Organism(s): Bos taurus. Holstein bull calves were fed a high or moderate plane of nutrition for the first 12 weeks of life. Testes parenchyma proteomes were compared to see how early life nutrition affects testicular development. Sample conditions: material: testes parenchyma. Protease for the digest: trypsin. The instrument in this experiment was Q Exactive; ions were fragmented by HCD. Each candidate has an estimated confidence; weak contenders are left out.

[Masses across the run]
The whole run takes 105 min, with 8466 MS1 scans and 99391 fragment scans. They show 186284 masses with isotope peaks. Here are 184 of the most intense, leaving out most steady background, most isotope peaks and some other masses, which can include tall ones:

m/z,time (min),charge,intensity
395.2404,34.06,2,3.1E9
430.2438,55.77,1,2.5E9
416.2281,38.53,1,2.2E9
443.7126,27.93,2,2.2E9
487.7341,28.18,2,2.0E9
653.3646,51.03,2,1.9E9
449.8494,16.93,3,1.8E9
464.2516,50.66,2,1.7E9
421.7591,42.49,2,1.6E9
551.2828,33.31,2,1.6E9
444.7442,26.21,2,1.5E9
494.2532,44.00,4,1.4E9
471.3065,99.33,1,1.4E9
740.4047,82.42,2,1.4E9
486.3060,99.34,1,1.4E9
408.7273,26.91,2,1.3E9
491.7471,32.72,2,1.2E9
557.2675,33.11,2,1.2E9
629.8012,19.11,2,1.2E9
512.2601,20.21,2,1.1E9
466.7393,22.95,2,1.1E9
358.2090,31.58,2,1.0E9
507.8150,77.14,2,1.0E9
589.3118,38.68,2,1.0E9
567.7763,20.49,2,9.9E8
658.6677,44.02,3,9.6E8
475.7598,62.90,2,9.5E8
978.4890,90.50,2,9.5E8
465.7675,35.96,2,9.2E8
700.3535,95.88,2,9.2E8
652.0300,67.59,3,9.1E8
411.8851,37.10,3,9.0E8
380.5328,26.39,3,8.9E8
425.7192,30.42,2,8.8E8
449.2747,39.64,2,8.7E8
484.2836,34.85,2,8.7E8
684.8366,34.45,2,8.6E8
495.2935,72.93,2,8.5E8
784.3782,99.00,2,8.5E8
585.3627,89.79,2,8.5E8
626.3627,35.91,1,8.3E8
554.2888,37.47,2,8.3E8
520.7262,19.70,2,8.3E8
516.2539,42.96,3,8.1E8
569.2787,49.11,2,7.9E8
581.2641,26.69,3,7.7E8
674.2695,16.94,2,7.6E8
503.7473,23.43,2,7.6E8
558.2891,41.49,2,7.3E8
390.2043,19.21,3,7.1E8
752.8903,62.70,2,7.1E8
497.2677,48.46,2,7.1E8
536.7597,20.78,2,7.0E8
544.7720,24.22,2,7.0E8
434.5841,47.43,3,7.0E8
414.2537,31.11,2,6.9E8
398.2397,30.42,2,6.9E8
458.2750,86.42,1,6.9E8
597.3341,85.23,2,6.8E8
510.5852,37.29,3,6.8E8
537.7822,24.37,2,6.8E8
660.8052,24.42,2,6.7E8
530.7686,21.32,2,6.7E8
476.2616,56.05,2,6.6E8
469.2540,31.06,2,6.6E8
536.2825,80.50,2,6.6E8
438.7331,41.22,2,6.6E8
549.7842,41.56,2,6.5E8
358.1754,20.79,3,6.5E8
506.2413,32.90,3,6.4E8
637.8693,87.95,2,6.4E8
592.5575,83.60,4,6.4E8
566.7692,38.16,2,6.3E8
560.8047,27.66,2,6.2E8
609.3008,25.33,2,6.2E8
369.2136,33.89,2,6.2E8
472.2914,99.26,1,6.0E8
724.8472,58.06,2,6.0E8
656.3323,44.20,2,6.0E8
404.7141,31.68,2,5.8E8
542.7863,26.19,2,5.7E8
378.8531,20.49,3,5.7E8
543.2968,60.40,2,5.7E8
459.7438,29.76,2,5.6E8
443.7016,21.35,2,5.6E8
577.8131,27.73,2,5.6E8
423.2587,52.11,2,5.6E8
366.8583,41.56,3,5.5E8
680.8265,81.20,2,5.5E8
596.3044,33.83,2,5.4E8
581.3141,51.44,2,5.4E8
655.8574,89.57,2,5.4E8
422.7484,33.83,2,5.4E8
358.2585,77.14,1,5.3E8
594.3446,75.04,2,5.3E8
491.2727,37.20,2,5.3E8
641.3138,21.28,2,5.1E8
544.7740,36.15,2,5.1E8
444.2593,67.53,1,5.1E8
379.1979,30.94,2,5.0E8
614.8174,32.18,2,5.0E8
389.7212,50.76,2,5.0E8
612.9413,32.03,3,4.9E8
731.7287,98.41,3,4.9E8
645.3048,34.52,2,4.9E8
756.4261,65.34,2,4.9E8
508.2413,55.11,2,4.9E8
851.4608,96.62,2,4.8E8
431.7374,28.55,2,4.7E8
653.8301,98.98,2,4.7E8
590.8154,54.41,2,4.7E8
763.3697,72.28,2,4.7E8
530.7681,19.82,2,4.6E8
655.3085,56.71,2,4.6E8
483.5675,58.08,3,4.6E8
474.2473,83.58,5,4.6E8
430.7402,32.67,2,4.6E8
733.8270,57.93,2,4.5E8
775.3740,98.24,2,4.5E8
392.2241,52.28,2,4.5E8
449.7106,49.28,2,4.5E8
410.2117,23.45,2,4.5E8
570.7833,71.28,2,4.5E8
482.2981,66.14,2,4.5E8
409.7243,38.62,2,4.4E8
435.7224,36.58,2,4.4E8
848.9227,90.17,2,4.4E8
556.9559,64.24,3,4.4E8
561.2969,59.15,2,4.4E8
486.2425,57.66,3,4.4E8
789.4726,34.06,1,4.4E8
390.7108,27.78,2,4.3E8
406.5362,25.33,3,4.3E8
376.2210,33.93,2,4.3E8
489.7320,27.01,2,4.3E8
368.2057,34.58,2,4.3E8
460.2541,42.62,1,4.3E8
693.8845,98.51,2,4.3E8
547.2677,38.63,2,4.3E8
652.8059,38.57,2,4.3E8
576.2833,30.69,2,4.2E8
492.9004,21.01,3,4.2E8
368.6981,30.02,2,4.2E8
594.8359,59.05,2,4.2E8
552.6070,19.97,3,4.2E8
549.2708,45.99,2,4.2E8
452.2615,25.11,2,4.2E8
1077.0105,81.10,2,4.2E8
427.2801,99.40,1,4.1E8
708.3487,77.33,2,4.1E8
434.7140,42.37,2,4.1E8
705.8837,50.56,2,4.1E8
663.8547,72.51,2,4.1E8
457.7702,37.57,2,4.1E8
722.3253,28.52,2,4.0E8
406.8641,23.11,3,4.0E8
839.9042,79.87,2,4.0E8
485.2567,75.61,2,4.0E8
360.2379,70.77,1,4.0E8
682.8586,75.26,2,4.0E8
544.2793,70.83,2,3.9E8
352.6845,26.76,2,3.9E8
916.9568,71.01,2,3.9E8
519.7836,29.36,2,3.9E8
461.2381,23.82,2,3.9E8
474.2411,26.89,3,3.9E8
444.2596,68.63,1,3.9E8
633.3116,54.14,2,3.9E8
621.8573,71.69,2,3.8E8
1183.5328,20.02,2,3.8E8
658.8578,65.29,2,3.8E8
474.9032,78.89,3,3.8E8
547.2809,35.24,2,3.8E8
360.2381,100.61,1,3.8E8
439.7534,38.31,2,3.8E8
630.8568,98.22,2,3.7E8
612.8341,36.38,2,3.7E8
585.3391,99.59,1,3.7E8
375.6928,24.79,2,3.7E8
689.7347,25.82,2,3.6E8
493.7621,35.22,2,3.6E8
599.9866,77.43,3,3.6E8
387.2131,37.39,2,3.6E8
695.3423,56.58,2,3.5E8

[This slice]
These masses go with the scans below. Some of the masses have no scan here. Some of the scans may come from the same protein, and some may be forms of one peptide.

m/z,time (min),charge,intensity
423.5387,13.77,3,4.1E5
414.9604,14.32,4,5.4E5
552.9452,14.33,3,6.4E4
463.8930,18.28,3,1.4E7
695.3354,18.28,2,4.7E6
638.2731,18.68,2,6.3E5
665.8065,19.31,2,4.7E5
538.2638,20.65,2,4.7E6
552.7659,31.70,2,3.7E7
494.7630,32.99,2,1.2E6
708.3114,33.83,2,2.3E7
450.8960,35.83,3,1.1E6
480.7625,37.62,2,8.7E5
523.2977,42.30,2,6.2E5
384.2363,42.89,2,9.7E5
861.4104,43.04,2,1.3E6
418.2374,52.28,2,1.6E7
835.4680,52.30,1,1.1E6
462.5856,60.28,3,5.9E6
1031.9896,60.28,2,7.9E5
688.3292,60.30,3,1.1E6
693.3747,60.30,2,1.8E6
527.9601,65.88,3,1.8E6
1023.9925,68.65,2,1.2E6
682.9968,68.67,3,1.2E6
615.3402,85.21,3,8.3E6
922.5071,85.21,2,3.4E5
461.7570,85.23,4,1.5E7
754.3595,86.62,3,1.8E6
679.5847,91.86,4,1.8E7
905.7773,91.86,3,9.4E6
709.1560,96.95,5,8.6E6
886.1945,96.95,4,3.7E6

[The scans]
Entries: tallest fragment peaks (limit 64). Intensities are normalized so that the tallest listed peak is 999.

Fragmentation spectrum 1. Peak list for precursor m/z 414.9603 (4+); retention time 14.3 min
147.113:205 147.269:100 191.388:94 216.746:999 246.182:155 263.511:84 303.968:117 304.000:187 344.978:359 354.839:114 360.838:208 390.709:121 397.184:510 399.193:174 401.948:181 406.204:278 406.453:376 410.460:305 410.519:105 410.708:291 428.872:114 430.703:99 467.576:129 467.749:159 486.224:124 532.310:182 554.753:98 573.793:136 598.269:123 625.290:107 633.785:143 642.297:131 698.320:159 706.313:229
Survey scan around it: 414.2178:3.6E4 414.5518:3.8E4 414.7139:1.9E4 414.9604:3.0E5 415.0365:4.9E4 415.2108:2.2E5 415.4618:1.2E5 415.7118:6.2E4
Likeliest peptide: QERPPDHQHSAQVK
Certainty: almost certain, 99%
Annotation: 147.113 = y1 | 246.182 = y2 | 390.709 = y7-NH3++ | 397.184 = b3-NH3 | 410.460 = precursor-H2O++++ | 410.708 = precursor-NH3++++ | 430.703 = b7++ | 467.749 = y8++ | 486.224 = b8-NH3++ | 532.310 = y5 | 554.753 = b9-NH3++ | 573.793 = y10++ | 598.269 = b10-NH3++ | 633.785 = b11-NH3++ | 642.297 = b11++

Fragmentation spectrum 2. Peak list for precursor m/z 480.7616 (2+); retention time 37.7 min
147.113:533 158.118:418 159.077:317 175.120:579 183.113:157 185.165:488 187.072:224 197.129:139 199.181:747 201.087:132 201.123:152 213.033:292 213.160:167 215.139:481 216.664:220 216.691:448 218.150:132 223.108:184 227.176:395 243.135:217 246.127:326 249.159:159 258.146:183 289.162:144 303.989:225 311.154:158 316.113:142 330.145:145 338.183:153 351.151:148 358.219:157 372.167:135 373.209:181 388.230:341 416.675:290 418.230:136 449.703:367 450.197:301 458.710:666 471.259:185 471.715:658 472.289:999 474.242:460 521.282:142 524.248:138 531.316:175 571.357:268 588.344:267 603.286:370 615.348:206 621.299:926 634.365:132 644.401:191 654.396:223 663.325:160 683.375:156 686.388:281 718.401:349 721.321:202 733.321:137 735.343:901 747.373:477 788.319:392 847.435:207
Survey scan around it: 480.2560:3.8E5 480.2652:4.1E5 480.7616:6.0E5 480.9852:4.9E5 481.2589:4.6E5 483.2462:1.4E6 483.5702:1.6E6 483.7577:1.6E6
Likeliest peptide: LEM(+15.99)VPISR
Certainty: almost certain, 99%
Annotation: 175.120 = y1 | 215.139 = a2 | 243.135 = b2 | 472.289 = y4 | 571.357 = y5 | 654.396 = y6-CH4SO | 718.401 = y6 | 847.435 = y7

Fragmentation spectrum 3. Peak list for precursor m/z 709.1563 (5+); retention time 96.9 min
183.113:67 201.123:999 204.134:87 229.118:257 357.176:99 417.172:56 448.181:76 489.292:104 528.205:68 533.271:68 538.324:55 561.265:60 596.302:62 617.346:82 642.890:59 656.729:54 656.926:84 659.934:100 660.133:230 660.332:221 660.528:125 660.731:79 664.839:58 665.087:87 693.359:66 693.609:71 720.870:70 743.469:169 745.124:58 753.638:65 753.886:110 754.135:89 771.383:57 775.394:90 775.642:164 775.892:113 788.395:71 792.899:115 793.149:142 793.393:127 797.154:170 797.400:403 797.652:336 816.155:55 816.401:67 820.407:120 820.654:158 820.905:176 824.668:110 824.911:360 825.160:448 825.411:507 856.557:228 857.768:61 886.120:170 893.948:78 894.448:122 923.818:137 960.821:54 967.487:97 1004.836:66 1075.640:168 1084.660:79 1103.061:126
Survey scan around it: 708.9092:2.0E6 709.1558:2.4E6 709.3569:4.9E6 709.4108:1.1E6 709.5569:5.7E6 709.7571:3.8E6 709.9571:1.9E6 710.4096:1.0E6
Likeliest peptide: DLQSSNQLSNHIASLFHEDQIYRIDHYLGK
Certainty: highly likely, 90%
Annotation: 201.123 = a2 | 204.134 = y2 | 229.118 = b2 | 357.176 = b3 | 417.172 = int. QSSN | 596.302 = y14+++ | 617.346 = y5 | 660.332 = b12-H2O++ | 793.393 = b21+++ | 816.401 = y13-H2O++ | 825.411 = y13++ | 886.120 = y22+++ | 893.948 = y14++ | 894.448 = y14++ isotope | 923.818 = y23+++ | 967.487 = y15++ | 1103.061 = y18++
Another precursor seems to contribute: FGQDIISPLLSVK (2+, m/z 708.91): 448.181 = b4 | 561.265 = b5 | 743.469 = y7 | 856.557 = y8 | 1084.660 = y10

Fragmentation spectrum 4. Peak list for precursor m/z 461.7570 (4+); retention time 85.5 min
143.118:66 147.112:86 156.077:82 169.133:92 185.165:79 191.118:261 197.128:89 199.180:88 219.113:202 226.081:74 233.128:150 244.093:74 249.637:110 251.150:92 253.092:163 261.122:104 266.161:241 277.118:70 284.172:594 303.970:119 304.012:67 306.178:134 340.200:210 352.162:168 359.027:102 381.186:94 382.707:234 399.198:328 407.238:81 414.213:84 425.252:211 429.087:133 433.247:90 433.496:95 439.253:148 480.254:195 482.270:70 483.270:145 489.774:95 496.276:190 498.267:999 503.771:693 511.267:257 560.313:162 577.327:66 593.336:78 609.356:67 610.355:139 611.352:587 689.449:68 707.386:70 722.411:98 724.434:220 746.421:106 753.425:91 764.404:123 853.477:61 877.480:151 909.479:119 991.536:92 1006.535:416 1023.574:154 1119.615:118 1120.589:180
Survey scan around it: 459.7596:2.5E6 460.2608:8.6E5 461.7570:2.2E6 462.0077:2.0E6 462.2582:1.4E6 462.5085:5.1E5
Likeliest peptide: GGPYLHPVGLELLVDHK
Certainty: almost certain, 99%
Annotation: 147.112 = y1 | 169.133 = int. PV-CO | 197.128 = int. PV | 233.128 = int. PY-CO | 249.637 = y4++ | 251.150 = int. LH | 253.092 = int. DH | 261.122 = int. PY | 266.161 = y2-H2O | 284.172 = y2 | 306.178 = y5++ | 352.162 = int. VDH | 381.186 = y3-H2O | 399.198 = y3 | 407.238 = y11+++ | 414.213 = int. YLH | 433.247 = y15++++ | 433.496 = y15++++ isotope | 480.254 = y4-H2O | 496.276 = b10++ | 498.267 = y4 | 511.267 = int. PYLH | 577.327 = y15+++ | 593.336 = y5-H2O | 609.356 = int. PVGLEL | 610.355 = y11++ | 611.352 = y5 | 707.386 = int. PYLHPV | 724.434 = y6 | 853.477 = y7 | 991.536 = b10 | 1023.574 = y9

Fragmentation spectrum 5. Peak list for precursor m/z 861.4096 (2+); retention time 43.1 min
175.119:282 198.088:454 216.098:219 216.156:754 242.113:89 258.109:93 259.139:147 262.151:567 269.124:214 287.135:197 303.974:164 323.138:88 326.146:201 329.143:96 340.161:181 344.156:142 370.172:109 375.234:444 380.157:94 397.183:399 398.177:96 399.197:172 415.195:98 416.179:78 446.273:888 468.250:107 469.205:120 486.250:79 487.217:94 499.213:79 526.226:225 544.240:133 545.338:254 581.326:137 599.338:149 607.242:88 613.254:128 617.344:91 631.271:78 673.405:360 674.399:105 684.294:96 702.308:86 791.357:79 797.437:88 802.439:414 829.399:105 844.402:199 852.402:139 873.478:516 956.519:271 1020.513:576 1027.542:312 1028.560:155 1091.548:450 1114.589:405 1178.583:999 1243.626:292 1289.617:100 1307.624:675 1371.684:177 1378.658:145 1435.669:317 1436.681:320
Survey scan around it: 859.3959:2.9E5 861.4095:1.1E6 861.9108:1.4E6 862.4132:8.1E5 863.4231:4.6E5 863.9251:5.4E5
Likeliest peptide: GSAAGAESAM(+15.99)AEQVALSR
Certainty: almost certain, 99%
Annotation: 175.119 = y1 | 198.088 = b3-H2O | 216.098 = b3 | 258.109 = int. EQ | 259.139 = a4 | 262.151 = y2 | 269.124 = b4-H2O | 287.135 = b4 | 326.146 = b5-H2O | 329.143 = int. AEQ | 344.156 = b5 | 375.234 = y3 | 397.183 = b6-H2O | 415.195 = b6 | 446.273 = y4 | 526.226 = b7-H2O | 544.240 = b7 | 545.338 = y5 | 613.254 = b8-H2O | 631.271 = b8 | 673.405 = y6 | 684.294 = b9-H2O | 702.308 = b9 | 802.439 = y7 | 852.402 = precursor-H2O++ | 873.478 = y8 | 956.519 = y9-CH4SO | 1020.513 = y9 | 1091.548 = y10 | 1114.589 = y11-CH4SO | 1178.583 = y11 | 1243.626 = y12-CH4SO | 1289.617 = y12-H2O | 1307.624 = y12 | 1371.684 = y14-CH4SO | 1378.658 = y13 | 1435.669 = y14 | 1436.681 = y14 isotope

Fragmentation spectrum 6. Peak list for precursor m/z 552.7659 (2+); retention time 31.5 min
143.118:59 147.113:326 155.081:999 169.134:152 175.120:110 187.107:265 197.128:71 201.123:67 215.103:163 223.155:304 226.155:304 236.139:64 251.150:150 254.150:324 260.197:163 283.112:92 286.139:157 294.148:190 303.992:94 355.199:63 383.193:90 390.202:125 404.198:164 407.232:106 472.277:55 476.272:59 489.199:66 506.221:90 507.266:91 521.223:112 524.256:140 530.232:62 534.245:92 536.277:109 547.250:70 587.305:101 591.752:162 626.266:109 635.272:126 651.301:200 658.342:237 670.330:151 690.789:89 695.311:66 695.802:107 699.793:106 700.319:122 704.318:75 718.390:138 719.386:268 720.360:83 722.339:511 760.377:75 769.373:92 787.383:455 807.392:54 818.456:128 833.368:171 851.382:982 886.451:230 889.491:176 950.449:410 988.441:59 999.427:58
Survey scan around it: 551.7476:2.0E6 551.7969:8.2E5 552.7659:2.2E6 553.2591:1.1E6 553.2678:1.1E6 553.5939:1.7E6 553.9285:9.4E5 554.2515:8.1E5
Likeliest peptide: GPVEADELM(+15.99)K
Certainty: almost certain, 99%
Annotation: 147.113 = y1 | 155.081 = b2 | 169.134 = int. PV-CO | 197.128 = int. PV | 226.155 = a3 | 236.139 = b3-H2O | 254.150 = b3 | 294.148 = y2 | 355.199 = a4 | 383.193 = b4 | 390.202 = y3-NH3 | 407.232 = y3 | 472.277 = y4-CH4SO | 524.256 = y9++ | 536.277 = y4 | 587.305 = y5-CH4SO | 651.301 = y5 | 658.342 = y6-CH4SO | 722.339 = y6 | 787.383 = y7-CH4SO | 833.368 = y7-H2O | 851.382 = y7 | 886.451 = y8-CH4SO | 950.449 = y8
Another precursor seems to contribute: HIQQYHMEDSEIK (3+, m/z 553.26): 251.150 = b2 | 260.197 = y2 | 476.272 = y4 | 507.266 = b4 | 670.330 = b5 | 807.392 = b6 | 988.441 = y8

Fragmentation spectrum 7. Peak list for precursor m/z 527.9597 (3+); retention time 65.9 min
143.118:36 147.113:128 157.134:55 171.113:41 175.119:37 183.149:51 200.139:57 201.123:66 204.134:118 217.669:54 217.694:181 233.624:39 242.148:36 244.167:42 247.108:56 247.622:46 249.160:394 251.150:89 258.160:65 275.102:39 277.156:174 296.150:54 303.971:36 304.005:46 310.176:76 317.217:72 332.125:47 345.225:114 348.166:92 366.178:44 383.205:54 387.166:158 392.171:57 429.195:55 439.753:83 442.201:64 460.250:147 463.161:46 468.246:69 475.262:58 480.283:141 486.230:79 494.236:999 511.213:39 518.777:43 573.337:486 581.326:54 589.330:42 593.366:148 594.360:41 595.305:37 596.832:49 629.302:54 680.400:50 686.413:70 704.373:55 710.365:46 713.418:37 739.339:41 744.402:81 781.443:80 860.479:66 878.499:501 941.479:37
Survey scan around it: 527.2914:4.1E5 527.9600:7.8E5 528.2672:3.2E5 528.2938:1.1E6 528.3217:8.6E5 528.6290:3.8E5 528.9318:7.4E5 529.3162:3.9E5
Likeliest peptide: HLDQPLPTVIGTYK
Certainty: almost certain, 99%
Annotation: 147.113 = y1 | 247.622 = b4++ | 251.150 = b2 | 296.150 = b5++ | 310.176 = y2 | 348.166 = b3-H2O | 366.178 = b3 | 439.753 = y8++ | 468.246 = y4 | 494.236 = b4 | 581.326 = y5 | 680.400 = y6 | 704.373 = b6 | 781.443 = y7 | 878.499 = y8

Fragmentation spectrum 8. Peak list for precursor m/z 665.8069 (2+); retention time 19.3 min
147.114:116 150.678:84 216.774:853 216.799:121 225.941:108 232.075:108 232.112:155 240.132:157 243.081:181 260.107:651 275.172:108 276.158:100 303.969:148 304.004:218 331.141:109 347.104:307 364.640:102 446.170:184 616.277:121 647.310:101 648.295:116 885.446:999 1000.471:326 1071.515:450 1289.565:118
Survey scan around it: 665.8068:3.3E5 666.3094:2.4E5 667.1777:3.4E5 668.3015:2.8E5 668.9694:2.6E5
Likeliest peptide: VC(+57.02)ADPNNEGVQK
Certainty: almost certain, 99%
Annotation: 147.114 = y1 | 232.075 = int. C(+57.02)A | 232.112 = a2 | 260.107 = b2 | 275.172 = y2 | 331.141 = b3 | 347.104 = int. C(+57.02)AD | 446.170 = b4 | 616.277 = y11++ | 885.446 = y8 | 1000.471 = y9 | 1071.515 = y10

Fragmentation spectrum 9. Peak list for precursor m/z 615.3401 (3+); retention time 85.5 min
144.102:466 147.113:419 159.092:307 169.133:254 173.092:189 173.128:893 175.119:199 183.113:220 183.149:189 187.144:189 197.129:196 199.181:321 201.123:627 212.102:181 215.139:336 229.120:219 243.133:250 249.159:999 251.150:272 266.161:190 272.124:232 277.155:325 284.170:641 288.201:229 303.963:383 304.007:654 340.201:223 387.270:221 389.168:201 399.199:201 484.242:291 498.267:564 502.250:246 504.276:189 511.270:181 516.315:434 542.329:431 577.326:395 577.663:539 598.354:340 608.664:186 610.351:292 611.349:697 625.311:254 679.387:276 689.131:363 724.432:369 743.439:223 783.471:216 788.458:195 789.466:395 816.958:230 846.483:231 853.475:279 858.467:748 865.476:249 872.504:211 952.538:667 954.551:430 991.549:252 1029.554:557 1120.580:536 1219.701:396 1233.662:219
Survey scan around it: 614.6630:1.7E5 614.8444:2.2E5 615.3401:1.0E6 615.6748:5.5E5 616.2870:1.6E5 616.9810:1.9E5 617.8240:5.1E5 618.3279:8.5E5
The same neutral mass as scan 4, in a different charge state and at about the same time. The peaks in common include scan 4's y2, y3, y4, y5, y6, y7, y11++ and y15+++.
Likeliest peptide: GGPYLHPVGLELLVDHK
Certainty: almost certain, 99%
Annotation: 147.113 = y1 | 212.102 = b3 | 266.161 = y2-H2O | 284.170 = y2 | 399.199 = y3 | 498.267 = y4 | 577.326 = y15+++ | 577.663 = y15+++ isotope | 610.351 = y11++ | 611.349 = y5 | 625.311 = b6 | 724.432 = y6 | 816.958 = y14++ | 853.475 = y7 | 865.476 = y15++ | 1120.580 = b11 | 1219.701 = y11 | 1233.662 = b12

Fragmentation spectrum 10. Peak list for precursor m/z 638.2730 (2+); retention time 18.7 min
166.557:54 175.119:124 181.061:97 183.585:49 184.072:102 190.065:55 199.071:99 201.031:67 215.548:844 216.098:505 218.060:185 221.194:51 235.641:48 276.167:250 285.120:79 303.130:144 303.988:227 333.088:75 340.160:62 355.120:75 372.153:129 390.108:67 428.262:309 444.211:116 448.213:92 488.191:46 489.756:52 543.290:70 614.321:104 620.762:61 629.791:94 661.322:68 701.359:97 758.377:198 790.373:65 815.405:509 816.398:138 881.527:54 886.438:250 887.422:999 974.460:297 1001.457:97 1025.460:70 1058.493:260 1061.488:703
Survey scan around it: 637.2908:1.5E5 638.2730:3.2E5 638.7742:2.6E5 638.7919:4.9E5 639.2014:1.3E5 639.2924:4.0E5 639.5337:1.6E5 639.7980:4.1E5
Likeliest peptide: GC(+57.02)GDAGGSADGPVR
Certainty: almost certain, 99%
Annotation: 175.119 = y1 | 190.065 = a2 | 216.098 = int. GSA | 218.060 = b2 | 333.088 = int. C(+57.02)GD | 390.108 = b4 | 428.262 = y4 | 543.290 = y5 | 614.321 = y6 | 701.359 = y7 | 758.377 = y8 | 815.405 = y9 | 886.438 = y10 | 1001.457 = y11 | 1058.493 = y12

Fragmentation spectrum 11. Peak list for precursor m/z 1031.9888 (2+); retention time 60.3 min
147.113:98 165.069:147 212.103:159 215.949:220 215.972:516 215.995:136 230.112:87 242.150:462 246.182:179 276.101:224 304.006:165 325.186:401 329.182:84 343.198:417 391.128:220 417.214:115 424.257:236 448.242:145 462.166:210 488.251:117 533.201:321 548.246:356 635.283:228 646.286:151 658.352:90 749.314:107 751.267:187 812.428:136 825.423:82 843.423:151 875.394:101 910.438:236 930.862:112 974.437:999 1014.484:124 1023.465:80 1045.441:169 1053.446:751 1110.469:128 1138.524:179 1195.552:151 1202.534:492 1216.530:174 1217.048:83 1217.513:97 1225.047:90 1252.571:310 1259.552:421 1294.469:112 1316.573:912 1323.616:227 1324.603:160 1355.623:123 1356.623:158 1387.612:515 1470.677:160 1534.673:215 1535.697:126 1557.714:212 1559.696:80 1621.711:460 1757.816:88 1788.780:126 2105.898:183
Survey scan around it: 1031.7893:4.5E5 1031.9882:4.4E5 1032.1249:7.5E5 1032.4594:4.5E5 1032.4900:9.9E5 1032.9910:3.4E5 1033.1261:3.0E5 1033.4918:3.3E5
Likeliest peptide: IQTVSFAGGPMPQNSPM(+15.99)ER
Certainty: almost certain, 99%
Annotation: 212.103 = int. GGP | 230.112 = int. QT | 242.150 = b2 | 325.186 = b3-H2O | 329.182 = int. QTV | 343.198 = b3 | 424.257 = b4-H2O | 548.246 = y4 | 635.283 = y5 | 658.352 = b6-H2O | 910.438 = y8-CH4SO | 974.437 = y8 | 1195.552 = y11-CH4SO | 1202.534 = y10 | 1252.571 = y12-CH4SO | 1259.552 = y11 | 1316.573 = y12 | 1323.616 = y13-CH4SO | 1387.612 = y13 | 1470.677 = y14-CH4SO | 1534.673 = y14 | 1557.714 = y15-CH4SO | 1621.711 = y15

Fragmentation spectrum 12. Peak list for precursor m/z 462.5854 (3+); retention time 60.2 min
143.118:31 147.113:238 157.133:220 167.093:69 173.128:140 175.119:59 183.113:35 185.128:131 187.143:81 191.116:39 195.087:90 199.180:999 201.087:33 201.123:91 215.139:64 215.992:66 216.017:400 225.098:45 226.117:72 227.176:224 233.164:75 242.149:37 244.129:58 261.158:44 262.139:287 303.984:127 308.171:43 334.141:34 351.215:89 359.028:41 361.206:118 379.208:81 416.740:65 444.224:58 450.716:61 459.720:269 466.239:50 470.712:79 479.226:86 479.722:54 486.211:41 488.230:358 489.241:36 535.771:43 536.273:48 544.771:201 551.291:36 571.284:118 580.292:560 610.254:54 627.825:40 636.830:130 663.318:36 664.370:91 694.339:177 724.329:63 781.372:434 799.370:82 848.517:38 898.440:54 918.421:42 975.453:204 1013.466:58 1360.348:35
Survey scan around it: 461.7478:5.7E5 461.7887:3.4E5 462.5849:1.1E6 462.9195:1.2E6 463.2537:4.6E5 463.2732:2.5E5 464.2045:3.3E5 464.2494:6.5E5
Likeliest peptide: IIALGHSGFEVDK
Certainty: almost certain, 99%
Annotation: 147.113 = y1 | 157.133 = int. IA-CO | 167.093 = int. GH-CO | 185.128 = int. IA | 195.087 = int. GH | 199.180 = a2 | 225.098 = int. HS | 227.176 = b2 | 242.149 = int. ALG | 244.129 = y2-H2O | 262.139 = y2 | 308.171 = int. LGH | 334.141 = int. GFE | 361.206 = y3 | 379.208 = int. ALGH | 450.716 = y8-H2O++ | 459.720 = y8++ | 479.226 = y9-H2O++ | 479.722 = y9-NH3++ | 488.230 = y9++ | 535.771 = y10-H2O++ | 536.273 = y10-H2O++ isotope | 544.771 = y10++ | 571.284 = y11-H2O++ | 580.292 = y11++ | 627.825 = y12-H2O++ | 636.830 = y12++ | 694.339 = y6 | 781.372 = y7 | 918.421 = y8 | 975.453 = y9

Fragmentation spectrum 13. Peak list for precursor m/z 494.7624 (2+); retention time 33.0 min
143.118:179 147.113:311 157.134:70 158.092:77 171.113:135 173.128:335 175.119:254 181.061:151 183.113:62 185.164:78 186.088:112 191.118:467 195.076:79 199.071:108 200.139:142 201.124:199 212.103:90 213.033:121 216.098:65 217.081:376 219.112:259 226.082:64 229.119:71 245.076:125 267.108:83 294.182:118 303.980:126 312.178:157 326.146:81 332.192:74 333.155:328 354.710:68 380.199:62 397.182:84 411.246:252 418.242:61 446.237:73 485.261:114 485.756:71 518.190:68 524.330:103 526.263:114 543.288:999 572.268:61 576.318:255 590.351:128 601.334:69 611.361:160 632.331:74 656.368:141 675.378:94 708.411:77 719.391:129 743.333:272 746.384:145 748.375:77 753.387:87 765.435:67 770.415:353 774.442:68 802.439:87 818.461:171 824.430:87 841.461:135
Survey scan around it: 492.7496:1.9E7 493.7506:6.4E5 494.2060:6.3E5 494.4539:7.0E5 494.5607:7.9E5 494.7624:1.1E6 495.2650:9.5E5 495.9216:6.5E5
Likeliest peptide: FANLPNNAK
Certainty: almost certain, 99%
Annotation: 147.113 = y1 | 191.118 = a2 | 200.139 = y2-H2O | 201.124 = y2-NH3 | 219.112 = b2 | 326.146 = int. PNN | 332.192 = y3 | 333.155 = b3 | 397.182 = int. PNNA | 418.242 = a4 | 446.237 = b4 | 485.756 = precursor-H2O++ | 526.263 = b5-NH3 | 543.288 = b5 | 656.368 = y6 | 753.387 = y7-NH3 | 770.415 = y7 | 824.430 = y8-NH3 | 841.461 = y8

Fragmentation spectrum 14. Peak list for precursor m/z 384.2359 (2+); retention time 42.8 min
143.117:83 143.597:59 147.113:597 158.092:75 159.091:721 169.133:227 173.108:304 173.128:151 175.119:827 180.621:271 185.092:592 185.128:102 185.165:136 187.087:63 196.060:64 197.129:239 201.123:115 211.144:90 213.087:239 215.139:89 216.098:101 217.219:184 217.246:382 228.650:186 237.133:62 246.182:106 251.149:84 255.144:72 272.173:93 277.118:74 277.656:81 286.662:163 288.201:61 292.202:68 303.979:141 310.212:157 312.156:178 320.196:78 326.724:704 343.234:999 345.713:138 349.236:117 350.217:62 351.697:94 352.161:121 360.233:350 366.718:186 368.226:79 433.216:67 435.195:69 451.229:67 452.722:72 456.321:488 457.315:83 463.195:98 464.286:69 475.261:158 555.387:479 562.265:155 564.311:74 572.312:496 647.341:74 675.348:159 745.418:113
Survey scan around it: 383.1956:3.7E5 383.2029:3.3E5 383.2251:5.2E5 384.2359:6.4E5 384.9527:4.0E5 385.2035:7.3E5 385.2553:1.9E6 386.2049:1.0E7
Likeliest peptide: DPVLPVK
Certainty: almost certain, 99%
Annotation: 147.113 = y1 | 185.092 = a2 | 213.087 = b2 | 246.182 = y2 | 310.212 = int. PVL | 312.156 = b3 | 326.724 = y6++ | 343.234 = y3 | 456.321 = y4 | 555.387 = y5

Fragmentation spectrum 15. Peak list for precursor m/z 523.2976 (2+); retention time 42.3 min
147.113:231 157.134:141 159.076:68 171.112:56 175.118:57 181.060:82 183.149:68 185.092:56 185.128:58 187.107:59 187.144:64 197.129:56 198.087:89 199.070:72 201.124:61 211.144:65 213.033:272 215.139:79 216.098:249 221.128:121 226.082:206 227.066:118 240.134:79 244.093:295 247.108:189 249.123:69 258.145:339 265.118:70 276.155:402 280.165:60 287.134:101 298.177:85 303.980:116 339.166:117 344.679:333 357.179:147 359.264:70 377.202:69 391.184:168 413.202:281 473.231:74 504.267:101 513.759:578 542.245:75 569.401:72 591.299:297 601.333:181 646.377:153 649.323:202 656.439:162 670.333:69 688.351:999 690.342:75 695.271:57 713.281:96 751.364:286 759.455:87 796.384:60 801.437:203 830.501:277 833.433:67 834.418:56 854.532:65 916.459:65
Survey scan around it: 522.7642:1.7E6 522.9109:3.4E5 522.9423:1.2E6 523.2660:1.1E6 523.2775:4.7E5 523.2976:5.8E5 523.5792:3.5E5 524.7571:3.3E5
Likeliest peptide: SQALGVITEK
Certainty: almost certain, 99%
Annotation: 147.113 = y1 | 198.087 = b2-H2O | 199.070 = b2-NH3 | 216.098 = b2 | 258.145 = y2-H2O | 276.155 = y2 | 287.134 = b3 | 377.202 = y3 | 646.377 = y6 | 759.455 = y7 | 830.501 = y8

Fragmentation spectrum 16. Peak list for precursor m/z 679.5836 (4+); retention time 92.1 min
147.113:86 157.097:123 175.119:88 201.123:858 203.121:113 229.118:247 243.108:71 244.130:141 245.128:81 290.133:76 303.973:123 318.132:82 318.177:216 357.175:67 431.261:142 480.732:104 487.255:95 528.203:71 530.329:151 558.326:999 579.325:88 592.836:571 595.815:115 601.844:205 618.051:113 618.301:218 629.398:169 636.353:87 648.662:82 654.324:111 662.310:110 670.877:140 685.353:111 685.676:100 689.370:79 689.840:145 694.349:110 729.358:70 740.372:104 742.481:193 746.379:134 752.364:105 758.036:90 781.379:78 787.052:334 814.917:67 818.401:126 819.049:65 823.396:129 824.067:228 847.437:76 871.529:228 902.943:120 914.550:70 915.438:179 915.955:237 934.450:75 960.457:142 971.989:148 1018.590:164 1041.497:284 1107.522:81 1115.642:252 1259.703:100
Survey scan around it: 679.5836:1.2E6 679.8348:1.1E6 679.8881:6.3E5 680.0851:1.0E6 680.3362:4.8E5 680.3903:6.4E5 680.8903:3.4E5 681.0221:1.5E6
Compared with scan 3, this peptide measures about 826.44 Da lighter. Recurring here: scan 3's b2 and b3. Shifted by that mass, divided by the ion's charge: that scan's y14++ to 480.732 (y7++ here), y18++ to 689.840 (y11++ here).
Likeliest peptide: DLQSSNQLSNHIASLFHEDQIYR
Certainty: almost certain, 99%
Annotation: 175.119 = y1 | 201.123 = a2 | 229.118 = b2 | 357.175 = b3 | 480.732 = y7++ | 579.325 = y4 | 654.324 = y10++ | 689.840 = y11++ | 694.349 = y5 | 746.379 = y12++ | 758.036 = y19+++ | 787.052 = y20+++ | 814.917 = y13++ | 823.396 = y6 | 915.438 = y15++ | 960.457 = y7 | 971.989 = y16++ | 1107.522 = y8

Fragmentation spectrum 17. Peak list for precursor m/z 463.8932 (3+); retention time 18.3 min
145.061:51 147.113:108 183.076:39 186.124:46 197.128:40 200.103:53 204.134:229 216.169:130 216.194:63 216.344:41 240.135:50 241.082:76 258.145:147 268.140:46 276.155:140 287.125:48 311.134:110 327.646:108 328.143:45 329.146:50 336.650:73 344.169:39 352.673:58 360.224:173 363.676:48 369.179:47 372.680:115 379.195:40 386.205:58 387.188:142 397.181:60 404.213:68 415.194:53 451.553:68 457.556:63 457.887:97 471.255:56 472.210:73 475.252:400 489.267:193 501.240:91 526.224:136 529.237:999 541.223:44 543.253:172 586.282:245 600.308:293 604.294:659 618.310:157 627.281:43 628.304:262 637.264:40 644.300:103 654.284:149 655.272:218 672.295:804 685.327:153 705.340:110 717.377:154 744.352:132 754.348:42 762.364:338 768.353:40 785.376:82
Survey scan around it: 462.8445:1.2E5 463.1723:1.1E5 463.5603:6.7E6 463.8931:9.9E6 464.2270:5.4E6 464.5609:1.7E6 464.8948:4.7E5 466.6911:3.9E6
Likeliest peptide: REEGGVGSEEGVGK
Certainty: almost certain, 99%
Annotation: 145.061 = int. GS | 147.113 = y1 | 186.124 = y2-H2O | 204.134 = y2 | 268.140 = b2-H2O | 344.169 = y7-H2O++ | 360.224 = y4 | 372.680 = y8-H2O++ | 397.181 = b3-H2O | 415.194 = b3 | 457.887 = precursor-H2O+++ | 471.255 = y5-H2O | 489.267 = y5 | 501.240 = a5 | 529.237 = b5 | 600.308 = a6 | 618.310 = y6 | 628.304 = b6 | 685.327 = b7 | 705.340 = y7 | 744.352 = y8-H2O | 754.348 = b8-H2O | 762.364 = y8
Another precursor seems to contribute: QREEEIEAQEK (3+, m/z 463.56): 276.155 = y2 | 404.213 = y3 | 475.252 = y4 | 543.253 = b4 | 604.294 = y5 | 672.295 = b5 | 717.377 = y6 | 785.376 = b6

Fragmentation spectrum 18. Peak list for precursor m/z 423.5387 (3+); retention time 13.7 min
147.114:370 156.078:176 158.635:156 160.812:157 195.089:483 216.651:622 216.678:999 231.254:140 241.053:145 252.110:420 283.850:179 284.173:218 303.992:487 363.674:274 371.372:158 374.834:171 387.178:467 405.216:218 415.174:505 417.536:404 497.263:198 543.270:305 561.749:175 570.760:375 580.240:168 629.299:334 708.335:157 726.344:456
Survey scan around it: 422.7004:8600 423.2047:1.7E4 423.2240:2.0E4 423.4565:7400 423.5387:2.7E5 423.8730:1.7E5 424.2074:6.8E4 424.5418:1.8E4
Likeliest peptide: HGGYKPTDEHK
Certainty: almost certain, 99%
Annotation: 147.114 = y1 | 195.089 = b2 | 252.110 = b3 | 284.173 = y2 | 363.674 = y6++ | 387.178 = a4 | 415.174 = b4 | 417.536 = precursor-H2O+++ | 543.270 = b5 | 561.749 = b10++ | 580.240 = int. PTDEH | 629.299 = y5 | 708.335 = y6-H2O | 726.344 = y6

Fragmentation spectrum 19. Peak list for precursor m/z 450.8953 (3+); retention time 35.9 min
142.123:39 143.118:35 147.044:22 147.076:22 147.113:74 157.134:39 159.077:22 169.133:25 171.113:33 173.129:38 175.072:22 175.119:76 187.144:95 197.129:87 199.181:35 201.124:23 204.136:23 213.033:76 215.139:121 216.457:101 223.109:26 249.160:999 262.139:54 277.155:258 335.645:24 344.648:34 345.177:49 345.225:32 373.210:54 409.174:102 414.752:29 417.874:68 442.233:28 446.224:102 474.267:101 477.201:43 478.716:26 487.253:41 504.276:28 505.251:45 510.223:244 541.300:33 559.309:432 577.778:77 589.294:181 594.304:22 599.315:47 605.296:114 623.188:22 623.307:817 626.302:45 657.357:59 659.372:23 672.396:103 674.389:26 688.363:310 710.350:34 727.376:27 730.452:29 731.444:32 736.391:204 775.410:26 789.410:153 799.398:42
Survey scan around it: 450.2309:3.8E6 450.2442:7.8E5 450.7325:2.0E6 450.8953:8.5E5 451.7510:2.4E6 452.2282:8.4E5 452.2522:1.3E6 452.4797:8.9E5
Likeliest peptide: VPSYEPLRM(+15.99)DK
Certainty: highly likely, 90%
Annotation: 147.113 = y1 | 169.133 = a2 | 197.129 = b2 | 262.139 = y2 | 345.177 = y3-CH4SO | 409.174 = y3 | 417.874 = y10+++ | 577.778 = y9++ | 594.304 = y10-CH4SO++ | 626.302 = y10++ | 775.410 = y6

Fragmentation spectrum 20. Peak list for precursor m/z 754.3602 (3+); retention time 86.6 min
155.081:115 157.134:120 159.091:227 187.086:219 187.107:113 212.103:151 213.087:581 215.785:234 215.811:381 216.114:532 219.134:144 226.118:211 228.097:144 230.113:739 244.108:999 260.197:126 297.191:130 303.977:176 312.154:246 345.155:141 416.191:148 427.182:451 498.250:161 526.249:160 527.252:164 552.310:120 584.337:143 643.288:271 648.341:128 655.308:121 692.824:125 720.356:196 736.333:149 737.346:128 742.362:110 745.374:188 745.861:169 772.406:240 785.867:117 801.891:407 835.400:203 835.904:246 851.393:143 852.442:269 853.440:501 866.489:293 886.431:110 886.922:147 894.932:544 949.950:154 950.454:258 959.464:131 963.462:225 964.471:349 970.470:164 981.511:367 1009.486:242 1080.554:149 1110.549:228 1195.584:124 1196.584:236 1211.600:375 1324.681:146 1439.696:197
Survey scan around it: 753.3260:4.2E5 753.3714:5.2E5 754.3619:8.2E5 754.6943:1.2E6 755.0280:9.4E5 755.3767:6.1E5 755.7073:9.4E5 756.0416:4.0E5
Likeliest peptide: GWTQWYDLTEDGTRPHVVT
Certainty: almost certain, 99%
Annotation: 159.091 = immonium W | 216.114 = a2 | 219.134 = y2 | 244.108 = b2 | 345.155 = b3 | 416.191 = int. WTQ | 552.310 = y5 | 720.356 = y13++ | 801.891 = y14++ | 866.489 = y8 | 894.932 = y15++ | 949.950 = y16-H2O++ | 950.454 = y16-NH3++ | 964.471 = y9-NH3 | 981.511 = y9 | 1009.486 = y17++ | 1110.549 = y10 | 1211.600 = y11 | 1324.681 = y12 | 1439.696 = y13

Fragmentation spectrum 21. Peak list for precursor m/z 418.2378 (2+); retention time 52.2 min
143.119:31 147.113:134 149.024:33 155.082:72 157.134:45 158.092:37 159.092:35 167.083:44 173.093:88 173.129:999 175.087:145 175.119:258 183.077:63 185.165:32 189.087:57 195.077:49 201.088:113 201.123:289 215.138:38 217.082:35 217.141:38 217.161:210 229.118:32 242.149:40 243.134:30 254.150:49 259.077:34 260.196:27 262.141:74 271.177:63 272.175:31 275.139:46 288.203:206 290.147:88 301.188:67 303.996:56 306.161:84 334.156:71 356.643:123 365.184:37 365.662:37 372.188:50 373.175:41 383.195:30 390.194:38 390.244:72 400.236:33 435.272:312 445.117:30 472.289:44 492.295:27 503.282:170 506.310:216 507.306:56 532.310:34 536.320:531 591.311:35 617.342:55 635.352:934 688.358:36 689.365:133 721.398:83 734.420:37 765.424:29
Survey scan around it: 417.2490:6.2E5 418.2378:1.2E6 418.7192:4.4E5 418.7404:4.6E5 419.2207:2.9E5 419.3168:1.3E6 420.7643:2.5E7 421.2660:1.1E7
Likeliest peptide: TVEAFLR
Certainty: almost certain, 99%
Annotation: 158.092 = y1-NH3 | 173.093 = int. EA-CO | 173.129 = a2 | 175.119 = y1 | 183.077 = int. EA-H2O | 201.088 = int. EA | 201.123 = b2 | 229.118 = int. VE | 271.177 = y2-NH3 | 288.203 = y2 | 383.195 = b4-H2O | 435.272 = y3 | 506.310 = y4 | 617.342 = y5-H2O | 635.352 = y5 | 734.420 = y6

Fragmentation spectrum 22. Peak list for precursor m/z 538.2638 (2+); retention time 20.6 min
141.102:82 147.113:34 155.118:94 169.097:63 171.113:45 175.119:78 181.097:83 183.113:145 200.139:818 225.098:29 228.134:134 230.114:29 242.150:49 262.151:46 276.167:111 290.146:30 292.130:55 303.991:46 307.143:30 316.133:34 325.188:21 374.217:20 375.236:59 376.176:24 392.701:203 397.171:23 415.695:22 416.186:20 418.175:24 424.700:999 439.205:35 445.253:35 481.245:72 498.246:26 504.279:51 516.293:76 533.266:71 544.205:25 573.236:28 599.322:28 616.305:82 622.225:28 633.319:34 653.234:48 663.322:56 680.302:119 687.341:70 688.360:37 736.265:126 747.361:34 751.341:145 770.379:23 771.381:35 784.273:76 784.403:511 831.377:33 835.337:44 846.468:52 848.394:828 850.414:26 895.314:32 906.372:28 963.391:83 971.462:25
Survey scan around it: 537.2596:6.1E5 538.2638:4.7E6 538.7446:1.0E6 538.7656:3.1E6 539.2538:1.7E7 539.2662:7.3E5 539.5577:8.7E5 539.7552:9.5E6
Likeliest peptide: NLPAM(+15.99)QETR
Certainty: almost certain, 99%
Annotation: 141.102 = int. PA-CO | 169.097 = int. PA | 175.119 = y1 | 200.139 = a2 | 228.134 = b2 | 276.167 = y2 | 316.133 = int. PAM(+15.99) | 325.188 = b3 | 376.176 = y6++ | 392.701 = y7-CH4SO++ | 415.695 = y7-H2O++ | 416.186 = y7-NH3++ | 424.700 = y7++ | 481.245 = y8++ | 533.266 = y4 | 573.236 = int. PAM(+15.99)QE | 616.305 = y5-CH4SO | 680.302 = y5 | 687.341 = y6-CH4SO | 751.341 = y6 | 848.394 = y7
Another precursor seems to contribute: EGDLM(+15.99)AAQAR (2+, m/z 539.25): 374.217 = y3 | 445.253 = y4 | 516.293 = y5 | 663.322 = y6

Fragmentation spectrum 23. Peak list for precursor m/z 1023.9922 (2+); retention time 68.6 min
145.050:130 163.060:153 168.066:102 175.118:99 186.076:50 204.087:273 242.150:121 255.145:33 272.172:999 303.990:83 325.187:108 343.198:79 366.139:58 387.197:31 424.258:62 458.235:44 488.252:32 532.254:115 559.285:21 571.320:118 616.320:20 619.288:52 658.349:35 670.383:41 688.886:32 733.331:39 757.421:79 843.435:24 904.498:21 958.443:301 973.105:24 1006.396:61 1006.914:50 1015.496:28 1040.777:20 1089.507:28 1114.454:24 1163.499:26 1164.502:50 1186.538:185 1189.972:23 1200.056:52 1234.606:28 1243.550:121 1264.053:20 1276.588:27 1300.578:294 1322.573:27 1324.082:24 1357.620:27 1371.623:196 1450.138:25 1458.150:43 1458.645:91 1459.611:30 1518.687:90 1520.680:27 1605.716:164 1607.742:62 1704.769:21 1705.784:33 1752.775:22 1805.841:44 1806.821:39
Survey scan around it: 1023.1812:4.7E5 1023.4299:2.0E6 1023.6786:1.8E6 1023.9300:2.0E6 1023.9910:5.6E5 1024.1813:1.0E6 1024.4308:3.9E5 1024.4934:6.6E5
Against scan 11, this peptide measures about 15.99 Da lighter. Recurring here: that scan's b2 and b3. Shifted by that mass: that scan's y4 to 532.254, y5 to 619.288, y8 to 958.443, y10 to 1186.538, y11 to 1243.550.
Likeliest peptide: IQTVSFAGGPMPQNSPMER
Certainty: almost certain, 99%
Annotation: 175.118 = y1 | 242.150 = b2 | 325.187 = b3-H2O | 343.198 = b3 | 424.258 = b4-H2O | 532.254 = y4 | 619.288 = y5 | 733.331 = y6 | 843.435 = b9-H2O | 958.443 = y8 | 1186.538 = y10 | 1243.550 = y11 | 1300.578 = y12 | 1371.623 = y13 | 1518.687 = y14 | 1605.716 = y15 | 1805.841 = y17

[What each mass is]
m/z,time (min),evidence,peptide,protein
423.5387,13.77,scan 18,HGGYKPTDEHK,CKB
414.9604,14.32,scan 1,QERPPDHQHSAQVK,ESYT2
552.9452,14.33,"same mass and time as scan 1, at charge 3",QERPPDHQHSAQVK,ESYT2
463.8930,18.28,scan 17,REEGGVGSEEGVGK,"Primary amine oxidase, liver isozyme (Q29437)"
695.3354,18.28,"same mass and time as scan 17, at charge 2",REEGGVGSEEGVGK,"Primary amine oxidase, liver isozyme (Q29437)"
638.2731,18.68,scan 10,GC(+57.02)GDAGGSADGPVR,XPC
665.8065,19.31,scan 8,VC(+57.02)ADPNNEGVQK,Chemokine interleukin-8-like domain-containing protein (A0A3Q1LTV3)
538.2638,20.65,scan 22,NLPAM(+15.99)QETR,G6PD
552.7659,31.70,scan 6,GPVEADELM(+15.99)K,G6PD
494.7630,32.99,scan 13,FANLPNNAK,ASPSCR1
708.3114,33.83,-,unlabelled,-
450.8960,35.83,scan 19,VPSYEPLRM(+15.99)DK,NT5E
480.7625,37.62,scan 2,LEM(+15.99)VPISR,ASPSCR1
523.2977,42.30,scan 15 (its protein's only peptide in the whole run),SQALGVITEK,ERAL1 (rests on one peptide)
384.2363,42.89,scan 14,DPVLPVK,PDS5A
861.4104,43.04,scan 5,GSAAGAESAM(+15.99)AEQVALSR,G6PD
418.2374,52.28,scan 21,TVEAFLR,EIF2B2
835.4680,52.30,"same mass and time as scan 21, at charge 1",TVEAFLR,EIF2B2
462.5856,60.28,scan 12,IIALGHSGFEVDK,NT5E
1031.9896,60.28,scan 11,IQTVSFAGGPMPQNSPM(+15.99)ER,"Primary amine oxidase, liver isozyme (Q29437)"
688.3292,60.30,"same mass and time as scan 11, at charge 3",IQTVSFAGGPMPQNSPM(+15.99)ER,"Primary amine oxidase, liver isozyme (Q29437)"
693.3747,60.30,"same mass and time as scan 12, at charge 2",IIALGHSGFEVDK,NT5E
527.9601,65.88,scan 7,HLDQPLPTVIGTYK,XPC
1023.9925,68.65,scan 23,IQTVSFAGGPMPQNSPMER,"Primary amine oxidase, liver isozyme (Q29437)"
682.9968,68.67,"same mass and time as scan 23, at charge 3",IQTVSFAGGPMPQNSPMER,"Primary amine oxidase, liver isozyme (Q29437)"
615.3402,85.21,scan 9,GGPYLHPVGLELLVDHK,"Primary amine oxidase, liver isozyme (Q29437)"
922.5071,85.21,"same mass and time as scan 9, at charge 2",GGPYLHPVGLELLVDHK,"Primary amine oxidase, liver isozyme (Q29437)"
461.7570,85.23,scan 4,GGPYLHPVGLELLVDHK,"Primary amine oxidase, liver isozyme (Q29437)"
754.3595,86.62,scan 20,GWTQWYDLTEDGTRPHVVT,ESYT2
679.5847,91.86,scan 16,DLQSSNQLSNHIASLFHEDQIYR,G6PD
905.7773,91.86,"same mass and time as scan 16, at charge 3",DLQSSNQLSNHIASLFHEDQIYR,G6PD
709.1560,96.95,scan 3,DLQSSNQLSNHIASLFHEDQIYRIDHYLGK,G6PD
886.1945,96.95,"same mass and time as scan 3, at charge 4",DLQSSNQLSNHIASLFHEDQIYRIDHYLGK,G6PD

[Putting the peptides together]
- Scans 1 and 20: 2 peptides of Extended synaptotagmin-2 (ESYT2, A0AAA9SS32). These scans cover residues 664-677 and 911-929 of its 929 residues.
- Scans 2 and 13: 2 peptides of Tether containing UBX domain for GLUT4 (ASPSCR1, A5PK76). These scans cover residues 67-83 of its 552 residues.
- Scans 3, 5, 6, 16 and 22: 5 peptides of Glucose-6-phosphate 1-dehydrogenase (G6PD, A0AAA9SCJ6). These scans cover residues 32-49, 90-98, 246-275 and 558-567 of its 585 residues.
- Scans 4, 9, 11, 17 and 23: 3 peptides of Primary amine oxidase, liver isozyme (Q29437). These scans cover residues 17-30, 235-251 and 604-622 of its 762 residues.
- Scans 7 and 10: 2 peptides of p125 (XPC, E1BDJ1). These scans cover residues 50-63 and 621-634 of its 928 residues.
- Scans 12 and 19: 2 peptides of 5'-nucleotidase (NT5E, Q05927). These scans cover residues 215-227 and 481-491 of its 574 residues.